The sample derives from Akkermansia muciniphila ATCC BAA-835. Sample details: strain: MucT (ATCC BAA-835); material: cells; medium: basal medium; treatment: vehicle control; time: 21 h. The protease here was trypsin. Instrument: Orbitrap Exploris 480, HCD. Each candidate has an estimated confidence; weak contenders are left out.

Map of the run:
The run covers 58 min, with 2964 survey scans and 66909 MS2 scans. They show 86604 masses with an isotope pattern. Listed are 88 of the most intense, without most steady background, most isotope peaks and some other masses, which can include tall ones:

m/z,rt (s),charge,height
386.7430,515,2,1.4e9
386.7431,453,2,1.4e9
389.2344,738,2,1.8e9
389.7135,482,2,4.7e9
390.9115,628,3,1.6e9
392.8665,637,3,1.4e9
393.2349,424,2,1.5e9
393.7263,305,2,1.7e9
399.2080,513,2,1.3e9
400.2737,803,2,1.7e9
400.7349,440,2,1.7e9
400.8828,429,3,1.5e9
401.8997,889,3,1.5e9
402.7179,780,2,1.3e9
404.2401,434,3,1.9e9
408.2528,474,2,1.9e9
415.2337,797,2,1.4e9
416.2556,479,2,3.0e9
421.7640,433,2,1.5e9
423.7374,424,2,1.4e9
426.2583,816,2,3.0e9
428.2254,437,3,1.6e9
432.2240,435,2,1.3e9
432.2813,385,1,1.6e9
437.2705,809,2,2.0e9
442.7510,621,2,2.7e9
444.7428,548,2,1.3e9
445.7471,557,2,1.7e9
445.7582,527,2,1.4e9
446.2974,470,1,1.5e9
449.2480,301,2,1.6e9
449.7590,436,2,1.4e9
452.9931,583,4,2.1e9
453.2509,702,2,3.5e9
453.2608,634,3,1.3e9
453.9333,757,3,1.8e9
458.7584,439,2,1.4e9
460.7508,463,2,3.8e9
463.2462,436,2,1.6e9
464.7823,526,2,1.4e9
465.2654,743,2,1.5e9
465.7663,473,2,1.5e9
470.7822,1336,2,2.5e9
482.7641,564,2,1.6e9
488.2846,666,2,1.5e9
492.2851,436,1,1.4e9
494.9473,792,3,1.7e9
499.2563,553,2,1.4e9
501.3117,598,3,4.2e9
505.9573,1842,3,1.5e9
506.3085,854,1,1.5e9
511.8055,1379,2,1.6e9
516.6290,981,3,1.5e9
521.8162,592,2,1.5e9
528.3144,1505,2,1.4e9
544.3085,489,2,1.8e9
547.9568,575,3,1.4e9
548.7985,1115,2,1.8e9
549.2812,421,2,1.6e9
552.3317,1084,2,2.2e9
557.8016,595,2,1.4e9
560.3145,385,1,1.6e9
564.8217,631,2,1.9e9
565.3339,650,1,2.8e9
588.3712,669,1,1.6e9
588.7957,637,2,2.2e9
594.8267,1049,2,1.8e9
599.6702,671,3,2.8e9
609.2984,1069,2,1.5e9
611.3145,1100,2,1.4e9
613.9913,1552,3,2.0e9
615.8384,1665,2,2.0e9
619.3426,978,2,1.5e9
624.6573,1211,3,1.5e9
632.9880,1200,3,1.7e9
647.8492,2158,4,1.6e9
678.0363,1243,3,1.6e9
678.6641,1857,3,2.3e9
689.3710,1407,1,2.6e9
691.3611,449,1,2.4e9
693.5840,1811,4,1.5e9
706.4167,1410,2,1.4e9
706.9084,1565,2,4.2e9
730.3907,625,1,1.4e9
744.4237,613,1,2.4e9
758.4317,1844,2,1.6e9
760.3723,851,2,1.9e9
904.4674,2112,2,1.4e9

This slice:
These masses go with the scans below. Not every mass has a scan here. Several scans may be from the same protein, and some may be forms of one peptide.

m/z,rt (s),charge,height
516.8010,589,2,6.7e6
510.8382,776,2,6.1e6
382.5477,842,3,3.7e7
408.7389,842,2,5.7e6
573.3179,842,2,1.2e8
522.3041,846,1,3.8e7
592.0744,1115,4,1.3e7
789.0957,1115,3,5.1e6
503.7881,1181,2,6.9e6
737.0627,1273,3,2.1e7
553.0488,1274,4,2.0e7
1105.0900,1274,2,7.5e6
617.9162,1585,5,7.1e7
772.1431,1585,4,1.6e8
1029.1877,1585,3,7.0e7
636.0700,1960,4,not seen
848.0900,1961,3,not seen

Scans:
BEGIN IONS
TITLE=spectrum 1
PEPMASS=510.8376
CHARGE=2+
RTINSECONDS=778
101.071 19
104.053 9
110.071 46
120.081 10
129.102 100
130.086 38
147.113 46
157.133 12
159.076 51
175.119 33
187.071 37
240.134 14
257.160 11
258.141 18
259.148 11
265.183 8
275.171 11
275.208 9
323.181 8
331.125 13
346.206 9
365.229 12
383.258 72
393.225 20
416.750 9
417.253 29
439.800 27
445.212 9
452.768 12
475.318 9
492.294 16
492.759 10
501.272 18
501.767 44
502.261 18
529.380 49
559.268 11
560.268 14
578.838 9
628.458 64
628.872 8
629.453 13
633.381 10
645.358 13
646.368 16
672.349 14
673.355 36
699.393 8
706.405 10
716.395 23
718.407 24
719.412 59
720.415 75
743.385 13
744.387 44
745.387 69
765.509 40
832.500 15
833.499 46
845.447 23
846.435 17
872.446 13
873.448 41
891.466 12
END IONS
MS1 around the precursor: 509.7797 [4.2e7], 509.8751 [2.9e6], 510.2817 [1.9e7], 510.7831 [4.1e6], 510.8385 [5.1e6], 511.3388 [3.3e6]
Matches:
1. AALHVLIKR	0.99
Peak assignments:
  110.071 H immonium
  175.119 y1
  365.229 a4
  383.258 y6++
  393.225 b4
  439.800 y7++
  475.318 y8++
  492.294 b5
  529.380 y4
  628.458 y5
  765.509 y6

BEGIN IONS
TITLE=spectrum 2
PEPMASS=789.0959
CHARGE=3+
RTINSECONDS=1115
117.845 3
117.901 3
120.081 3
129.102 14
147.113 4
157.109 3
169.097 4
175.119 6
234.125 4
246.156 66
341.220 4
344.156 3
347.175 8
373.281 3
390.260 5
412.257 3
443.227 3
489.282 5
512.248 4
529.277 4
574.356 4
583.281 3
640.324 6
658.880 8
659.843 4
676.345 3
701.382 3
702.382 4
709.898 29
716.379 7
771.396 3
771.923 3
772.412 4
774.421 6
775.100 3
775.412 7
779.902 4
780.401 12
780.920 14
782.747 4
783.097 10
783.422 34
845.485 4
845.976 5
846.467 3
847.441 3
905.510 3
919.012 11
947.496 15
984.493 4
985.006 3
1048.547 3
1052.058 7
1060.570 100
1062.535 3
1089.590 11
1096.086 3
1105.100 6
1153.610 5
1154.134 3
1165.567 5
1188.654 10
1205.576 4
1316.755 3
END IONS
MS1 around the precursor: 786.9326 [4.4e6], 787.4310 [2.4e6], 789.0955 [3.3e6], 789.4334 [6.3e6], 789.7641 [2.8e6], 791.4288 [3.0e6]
Matches:
1. RLKPGARPLAGGEDTAVFPADAR	0.99
Peak assignments:
  120.081 F immonium
  157.109 y1-H2O
  169.097 internal-PA
  175.119 y1
  246.156 y2
  344.156 y3-NH3
  390.260 b7++
  512.248 y5-NH3
  529.277 y5
  676.345 y6
  701.382 b14-NH3++
  709.898 b14++
  775.412 y7
  783.097 precursor-H2O+++
  783.422 precursor-NH3+++
  845.485 b17++
  919.012 b18++
  947.496 y9
  984.493 y20++
  1048.547 y21++
  1052.058 b21-NH3++
  1060.570 b21++
  1062.535 y10
  1096.086 b22++
  1105.100 y22++

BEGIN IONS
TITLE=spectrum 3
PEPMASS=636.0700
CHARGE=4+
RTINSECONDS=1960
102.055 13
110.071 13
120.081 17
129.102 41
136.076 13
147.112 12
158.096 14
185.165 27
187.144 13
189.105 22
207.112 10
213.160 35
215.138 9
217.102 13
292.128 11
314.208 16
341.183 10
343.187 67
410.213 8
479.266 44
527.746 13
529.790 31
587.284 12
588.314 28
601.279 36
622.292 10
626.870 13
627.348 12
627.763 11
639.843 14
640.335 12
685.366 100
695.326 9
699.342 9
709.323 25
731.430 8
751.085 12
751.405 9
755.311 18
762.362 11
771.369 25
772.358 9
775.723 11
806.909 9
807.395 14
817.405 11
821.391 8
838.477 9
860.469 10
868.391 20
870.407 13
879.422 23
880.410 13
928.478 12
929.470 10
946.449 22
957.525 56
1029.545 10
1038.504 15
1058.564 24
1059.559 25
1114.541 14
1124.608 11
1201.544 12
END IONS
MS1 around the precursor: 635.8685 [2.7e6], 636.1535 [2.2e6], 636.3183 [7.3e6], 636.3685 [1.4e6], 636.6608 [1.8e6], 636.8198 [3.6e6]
Matches:
1. LCPTDYHRFHFPVSGVPGPWTK	0.90
Peak assignments:
  110.071 H immonium
  120.081 F immonium
  129.102 y1-H2O
  136.076 Y immonium
  147.112 y1
  189.105 a2
  217.102 b2
  341.183 internal-PVSG
  343.187 y6++
  588.314 y5
  627.348 y12-H2O++
  685.366 y6
  709.323 b11++
  775.723 y20+++
  807.395 b13++
  870.407 b15-H2O++
  879.422 b15++
  928.478 y9
  1114.541 y19++
  1124.608 y11
Probable co-eluting peptide: VLTPEEAASLIK/2 at m/z 635.87, with b2 213.160, b3 314.208, y7 731.430, y8 860.469, y9 957.525

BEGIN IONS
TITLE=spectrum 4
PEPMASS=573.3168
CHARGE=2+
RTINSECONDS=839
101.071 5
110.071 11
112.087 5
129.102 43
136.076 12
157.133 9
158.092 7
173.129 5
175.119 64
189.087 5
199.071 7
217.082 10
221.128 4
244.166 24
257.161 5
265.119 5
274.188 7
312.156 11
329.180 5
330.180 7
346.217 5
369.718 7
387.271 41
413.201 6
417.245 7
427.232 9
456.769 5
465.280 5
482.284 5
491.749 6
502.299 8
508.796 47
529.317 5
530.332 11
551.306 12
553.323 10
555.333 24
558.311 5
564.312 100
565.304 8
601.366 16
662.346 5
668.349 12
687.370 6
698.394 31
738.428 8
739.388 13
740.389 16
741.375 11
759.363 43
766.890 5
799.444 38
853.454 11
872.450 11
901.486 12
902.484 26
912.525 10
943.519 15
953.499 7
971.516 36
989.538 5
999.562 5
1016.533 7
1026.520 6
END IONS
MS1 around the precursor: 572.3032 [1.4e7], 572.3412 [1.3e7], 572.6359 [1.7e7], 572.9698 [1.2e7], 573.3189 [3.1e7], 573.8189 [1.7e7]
Matches:
1. ESLTGRDIVR	0.99
Peak assignments:
  112.087 R-NH3 immonium
  158.092 y1-NH3
  175.119 y1
  189.087 a2
  199.071 b2-H2O
  217.082 b2
  257.161 y2-NH3
  274.188 y2
  312.156 b3-H2O
  387.271 y3
  413.201 b4-H2O
  456.769 y8-NH3++
  465.280 y8++
  502.299 y4
  508.796 y9++
  564.312 precursor-H2O++
  698.394 y6-NH3
  759.363 b7
  799.444 y7-NH3
  872.450 b8
  912.525 y8-NH3
  943.519 a9
  953.499 b9-H2O
  971.516 b9
  999.562 y9-NH3
Probable co-eluting peptide: ALKTFEGTQADAAHVR/3 at m/z 572.30, with y4 482.284, y5 553.323, y6 668.349, y7 739.388

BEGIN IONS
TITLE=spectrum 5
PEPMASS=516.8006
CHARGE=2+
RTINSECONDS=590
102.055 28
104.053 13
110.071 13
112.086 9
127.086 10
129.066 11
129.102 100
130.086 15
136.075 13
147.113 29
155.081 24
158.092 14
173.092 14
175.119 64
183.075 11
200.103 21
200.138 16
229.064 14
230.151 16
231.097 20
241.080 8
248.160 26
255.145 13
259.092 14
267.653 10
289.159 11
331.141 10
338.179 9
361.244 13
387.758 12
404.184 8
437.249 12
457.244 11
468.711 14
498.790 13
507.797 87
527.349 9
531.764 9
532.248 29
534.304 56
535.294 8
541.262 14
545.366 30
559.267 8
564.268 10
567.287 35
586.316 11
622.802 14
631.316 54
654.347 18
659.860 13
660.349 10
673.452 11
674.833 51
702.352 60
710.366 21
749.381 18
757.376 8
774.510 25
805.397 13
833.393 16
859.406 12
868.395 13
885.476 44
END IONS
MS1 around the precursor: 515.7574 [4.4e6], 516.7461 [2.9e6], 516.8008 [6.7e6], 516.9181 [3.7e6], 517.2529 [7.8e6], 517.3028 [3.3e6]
Matches:
1. EETKAILTK	0.99
Peak assignments:
  102.055 a1
  129.102 y1-H2O
  130.086 y1-NH3
  147.113 y1
  230.151 y2-H2O
  231.097 a2
  241.080 b2-H2O
  248.160 y2
  259.092 b2
  361.244 y3
  387.758 y7++
  507.797 precursor-H2O++
  527.349 y5-H2O
  541.262 b5-H2O
  545.366 y5
  559.267 b5
  654.347 b6-H2O
  774.510 y7
Probable co-eluting peptide: AGAMAVQDGGR/2 at m/z 516.75, with b2 129.066, y1 175.119, b3 200.103, y3 289.159, b4 331.141, y5 532.248, y6 631.316, y7 702.352, y8 833.393

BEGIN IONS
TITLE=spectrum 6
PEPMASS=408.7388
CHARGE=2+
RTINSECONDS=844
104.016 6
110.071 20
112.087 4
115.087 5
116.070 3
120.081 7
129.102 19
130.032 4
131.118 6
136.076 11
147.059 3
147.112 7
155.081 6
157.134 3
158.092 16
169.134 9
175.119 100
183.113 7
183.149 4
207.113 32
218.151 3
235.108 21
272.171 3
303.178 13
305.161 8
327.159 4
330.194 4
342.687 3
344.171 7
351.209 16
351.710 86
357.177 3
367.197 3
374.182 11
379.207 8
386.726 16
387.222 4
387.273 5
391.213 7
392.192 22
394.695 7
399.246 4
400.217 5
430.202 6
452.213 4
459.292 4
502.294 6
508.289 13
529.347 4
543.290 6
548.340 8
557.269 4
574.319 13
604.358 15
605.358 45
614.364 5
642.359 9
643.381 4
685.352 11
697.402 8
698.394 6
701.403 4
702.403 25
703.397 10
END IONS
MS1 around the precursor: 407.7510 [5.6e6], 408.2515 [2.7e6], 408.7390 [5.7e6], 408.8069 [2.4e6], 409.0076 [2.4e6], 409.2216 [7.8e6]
Compared with scan 4, the neutral mass is about 329.16 Da lighter. The two peak together, so the shorter may have broken off the longer in the ion source. Recurring here: that scan's y1, y3 and y4. Shifted by that mass: that scan's b7 to 430.202 (b4 here), b8 to 543.290 (b5 here), b9 to 642.359 (b6 here).
Matches:
1. TGRDIVR	0.90
Peak assignments:
  112.087 R-NH3 immonium
  158.092 y1-NH3
  175.119 y1
  387.273 y3
  430.202 b4
  502.294 y4
  543.290 b5
  614.364 a6
  642.359 b6
  697.402 y6-H2O
  698.394 y6-NH3

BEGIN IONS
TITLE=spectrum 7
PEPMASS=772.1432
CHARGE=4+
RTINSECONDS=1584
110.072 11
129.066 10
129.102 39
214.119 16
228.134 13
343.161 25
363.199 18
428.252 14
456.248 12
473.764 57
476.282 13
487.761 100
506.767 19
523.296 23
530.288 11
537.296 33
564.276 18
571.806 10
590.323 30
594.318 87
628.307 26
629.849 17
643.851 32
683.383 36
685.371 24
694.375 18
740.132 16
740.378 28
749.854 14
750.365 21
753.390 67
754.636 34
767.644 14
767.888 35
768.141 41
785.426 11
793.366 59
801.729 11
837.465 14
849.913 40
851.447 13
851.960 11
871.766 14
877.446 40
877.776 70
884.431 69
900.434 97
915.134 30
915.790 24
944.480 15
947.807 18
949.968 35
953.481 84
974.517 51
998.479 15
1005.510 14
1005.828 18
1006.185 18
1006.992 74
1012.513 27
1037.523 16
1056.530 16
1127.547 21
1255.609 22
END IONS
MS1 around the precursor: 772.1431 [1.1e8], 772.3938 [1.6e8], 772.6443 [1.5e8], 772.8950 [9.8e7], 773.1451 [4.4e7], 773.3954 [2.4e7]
Matches:
1. AGVDLARPGHVNVTLSNEGADKMYNLTSR	0.99
Peak assignments:
  110.072 H immonium
  129.066 b2
  214.119 internal-VN
  228.134 b3
  343.161 b4
  363.199 y3
  428.252 a5
  456.248 b5
  476.282 y4
  487.761 b10++
  506.767 y8++
  537.296 b11++
  564.276 y9++
  590.323 y5
  594.318 b12++
  628.307 y11++
  643.851 b13++
  683.383 b7
  685.371 b14-H2O++
  694.375 b14++
  740.132 y27++++
  740.378 y27++++ isotope
  749.854 y13++
  750.365 y20+++
  753.390 y6
  767.644 precursor-H2O++++
  767.888 precursor-NH3++++
  768.141 precursor-NH3++++ isotope
  785.426 b16-H2O++
  793.366 y14++
  801.729 y22+++
  837.465 b9
  849.913 y15++
  851.447 b17++
  877.446 y24+++
  877.776 y24+++ isotope
  884.431 y7
  900.434 y16++
  915.134 y25+++
  944.480 b19++
  949.968 y17++
  953.481 y26+++
  974.517 b10
  998.479 y18-NH3++
  1005.510 y28+++
  1006.992 y18++
  1012.513 y8
  1037.523 b21++
  1056.530 y19++
  1127.547 y9
  1255.609 y11

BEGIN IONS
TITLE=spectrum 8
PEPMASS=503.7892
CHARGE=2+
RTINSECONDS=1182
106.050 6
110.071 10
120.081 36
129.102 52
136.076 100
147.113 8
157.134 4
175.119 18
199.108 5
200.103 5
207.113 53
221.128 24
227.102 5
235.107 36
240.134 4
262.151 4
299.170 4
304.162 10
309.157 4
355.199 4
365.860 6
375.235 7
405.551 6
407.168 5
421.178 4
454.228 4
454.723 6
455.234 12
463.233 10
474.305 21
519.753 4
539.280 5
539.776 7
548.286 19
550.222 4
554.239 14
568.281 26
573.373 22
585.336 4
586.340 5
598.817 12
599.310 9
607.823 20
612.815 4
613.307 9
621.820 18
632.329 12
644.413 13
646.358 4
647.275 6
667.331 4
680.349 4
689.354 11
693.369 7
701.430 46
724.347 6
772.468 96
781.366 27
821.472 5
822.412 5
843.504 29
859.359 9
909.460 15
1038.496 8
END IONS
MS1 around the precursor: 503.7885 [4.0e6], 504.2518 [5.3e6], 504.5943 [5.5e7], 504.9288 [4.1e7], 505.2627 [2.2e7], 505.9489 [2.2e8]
Matches:
1. YAAGAVVLSR	0.99
Peak assignments:
  136.076 Y immonium
  175.119 y1
  200.103 internal-AAG
  207.113 a2
  235.107 b2
  262.151 y2
  299.170 internal-AGAV
  375.235 y3
  474.305 y4
  573.373 y5
  644.413 y6
  701.430 y7
  772.468 y8
  843.504 y9
Probable co-eluting peptide: TFKPEKGGLFCER/3 at m/z 504.59, with y2 304.162, y3 407.168, y4 554.239, y6 724.347, y7 781.366, y8 909.460

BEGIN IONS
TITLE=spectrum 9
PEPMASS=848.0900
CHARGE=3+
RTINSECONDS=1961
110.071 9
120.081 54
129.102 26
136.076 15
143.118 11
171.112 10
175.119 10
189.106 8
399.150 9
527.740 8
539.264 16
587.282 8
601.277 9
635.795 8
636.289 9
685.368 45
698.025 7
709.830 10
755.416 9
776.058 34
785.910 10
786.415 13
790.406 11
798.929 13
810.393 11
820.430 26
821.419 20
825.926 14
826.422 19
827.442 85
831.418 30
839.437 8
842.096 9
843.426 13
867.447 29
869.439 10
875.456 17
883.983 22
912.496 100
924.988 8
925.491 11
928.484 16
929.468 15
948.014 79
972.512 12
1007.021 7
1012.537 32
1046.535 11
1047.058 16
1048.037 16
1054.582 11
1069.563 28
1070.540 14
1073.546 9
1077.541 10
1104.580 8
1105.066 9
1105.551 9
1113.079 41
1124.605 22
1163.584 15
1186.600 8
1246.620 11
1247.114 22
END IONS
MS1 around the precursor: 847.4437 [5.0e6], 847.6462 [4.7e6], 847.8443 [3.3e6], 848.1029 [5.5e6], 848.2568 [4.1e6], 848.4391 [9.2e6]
Matches:
1. LCPTDYHRFHFPVSGVPGPWTK with an M+1 precursor	0.60
Peak assignments:
  110.071 H immonium
  120.081 F immonium
  129.102 y1-H2O
  136.076 Y immonium
  189.106 a2
  635.795 b10++
  685.368 y6
  924.988 y16++
  925.491 y16++ isotope
  928.484 y9
  1105.551 y19-H2O++
  1124.605 y11

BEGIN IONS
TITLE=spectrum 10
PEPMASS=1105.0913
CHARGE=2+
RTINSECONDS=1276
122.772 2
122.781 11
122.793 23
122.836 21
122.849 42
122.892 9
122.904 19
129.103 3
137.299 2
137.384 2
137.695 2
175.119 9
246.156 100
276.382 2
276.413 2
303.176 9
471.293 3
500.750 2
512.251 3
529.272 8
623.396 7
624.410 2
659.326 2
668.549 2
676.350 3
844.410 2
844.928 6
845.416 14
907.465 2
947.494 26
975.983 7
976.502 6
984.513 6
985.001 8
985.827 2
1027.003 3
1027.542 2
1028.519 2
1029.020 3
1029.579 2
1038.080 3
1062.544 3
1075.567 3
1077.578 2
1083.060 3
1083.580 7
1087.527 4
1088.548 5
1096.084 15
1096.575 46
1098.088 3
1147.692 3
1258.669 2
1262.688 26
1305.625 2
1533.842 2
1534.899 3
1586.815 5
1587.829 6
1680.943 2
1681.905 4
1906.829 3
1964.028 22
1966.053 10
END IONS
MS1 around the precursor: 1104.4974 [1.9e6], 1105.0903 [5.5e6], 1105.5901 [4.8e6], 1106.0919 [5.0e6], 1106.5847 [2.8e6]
Against scan 2, the neutral mass is about 156.10 Da lighter. Shared peaks include that scan's y1, y2, y5, y6, y9 and y20++.
Matches:
1. LKPGARPLAGGEDTAVFPADAR	0.90
Peak assignments:
  175.119 y1
  246.156 y2
  512.251 y5-NH3
  529.272 y5
  623.396 b6
  659.326 y6-NH3
  676.350 y6
  907.465 y18++
  947.494 y9
  975.983 y20-NH3++
  984.513 y20++
  1096.084 precursor-H2O++
  1096.575 precursor-NH3++
  1262.688 b13
  1305.625 y13
  1533.842 b16
  1964.028 b20

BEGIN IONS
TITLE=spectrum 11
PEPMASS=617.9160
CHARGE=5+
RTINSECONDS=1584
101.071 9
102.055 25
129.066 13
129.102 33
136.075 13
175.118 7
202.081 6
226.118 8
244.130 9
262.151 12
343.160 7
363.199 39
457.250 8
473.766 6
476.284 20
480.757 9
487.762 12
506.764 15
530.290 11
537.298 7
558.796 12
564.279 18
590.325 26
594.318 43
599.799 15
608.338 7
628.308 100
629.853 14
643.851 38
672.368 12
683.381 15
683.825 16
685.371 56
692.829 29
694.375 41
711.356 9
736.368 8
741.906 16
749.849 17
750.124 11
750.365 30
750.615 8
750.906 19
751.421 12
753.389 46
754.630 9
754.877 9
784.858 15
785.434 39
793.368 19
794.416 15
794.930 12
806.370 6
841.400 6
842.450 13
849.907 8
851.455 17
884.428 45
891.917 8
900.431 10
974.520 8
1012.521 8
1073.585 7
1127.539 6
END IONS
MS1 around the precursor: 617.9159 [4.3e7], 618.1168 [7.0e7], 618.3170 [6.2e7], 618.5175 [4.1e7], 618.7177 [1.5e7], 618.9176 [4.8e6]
The same neutral mass as scan 7, at another charge and at about the same time. Shared peaks include that scan's y9, y9++, y11++, y13++, y14++, y15++, y16++ and y20+++.
Matches:
1. AGVDLARPGHVNVTLSNEGADKMYNLTSR	0.99
Peak assignments:
  101.071 a2
  102.055 E immonium
  129.066 b2
  136.075 Y immonium
  175.118 y1
  202.081 internal-SN
  244.130 internal-DK
  262.151 y2
  343.160 b4
  363.199 y3
  476.284 y4
  487.762 b10++
  506.764 y8++
  537.298 b11++
  564.279 y9++
  590.325 y5
  594.318 b12++
  599.799 y10++
  628.308 y11++
  643.851 b13++
  683.381 b7
  683.825 y12-H2O++
  685.371 b14-H2O++
  692.829 y12++
  694.375 b14++
  736.368 y6-NH3
  741.906 b15-H2O++
  749.849 y13++
  750.365 y20+++
  753.389 y6
  784.858 y14-NH3++
  785.434 b16-H2O++
  793.368 y14++
  841.400 y15-NH3++
  842.450 b17-H2O++
  849.907 y15++
  851.455 b17++
  884.428 y7
  891.917 y16-NH3++
  900.431 y16++
  974.520 b10
  1012.521 y8
  1073.585 b11
  1127.539 y9

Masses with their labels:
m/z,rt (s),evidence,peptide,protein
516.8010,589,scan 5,EETKAILTK,secD
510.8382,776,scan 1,AALHVLIKR,Phosphatidylserine decarboxylase-related (B2UM27)
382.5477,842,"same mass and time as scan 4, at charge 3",ESLTGRDIVR,secD
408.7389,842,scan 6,TGRDIVR,secD
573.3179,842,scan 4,ESLTGRDIVR,secD
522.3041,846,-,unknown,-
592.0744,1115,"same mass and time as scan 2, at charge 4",RLKPGARPLAGGEDTAVFPADAR,Phosphatidylserine decarboxylase-related (B2UM27)
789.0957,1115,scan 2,RLKPGARPLAGGEDTAVFPADAR,Phosphatidylserine decarboxylase-related (B2UM27)
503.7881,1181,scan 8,YAAGAVVLSR,Phosphatidylserine decarboxylase-related (B2UM27)
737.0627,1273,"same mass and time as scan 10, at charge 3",LKPGARPLAGGEDTAVFPADAR,Phosphatidylserine decarboxylase-related (B2UM27)
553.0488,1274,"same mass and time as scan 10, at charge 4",LKPGARPLAGGEDTAVFPADAR,Phosphatidylserine decarboxylase-related (B2UM27)
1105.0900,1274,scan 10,LKPGARPLAGGEDTAVFPADAR,Phosphatidylserine decarboxylase-related (B2UM27)
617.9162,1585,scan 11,AGVDLARPGHVNVTLSNEGADKMYNLTSR,secD
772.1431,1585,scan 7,AGVDLARPGHVNVTLSNEGADKMYNLTSR,secD
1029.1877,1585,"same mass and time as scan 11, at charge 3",AGVDLARPGHVNVTLSNEGADKMYNLTSR,secD
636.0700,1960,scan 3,LCPTDYHRFHFPVSGVPGPWTK,Phosphatidylserine decarboxylase-related (B2UM27)
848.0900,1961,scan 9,LCPTDYHRFHFPVSGVPGPWTK with an M+1 precursor (uncertain),"Phosphatidylserine decarboxylase-related (B2UM27), if the peptide is right"

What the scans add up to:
- Scans 1, 2, 3, 8 and 10: 5 peptides of Phosphatidylserine decarboxylase-related (Amuc_1652, B2UM27). These scans cover residues 36-44, 95-117 and 152-183 of its 298 residues. Scan 9 may belong here too.
- Scans 4, 5, 6, 7 and 11: 4 peptides of Multifunctional fusion protein (secD, B2UL50). These scans cover residues 144-152 and 204-242 of its 793 residues.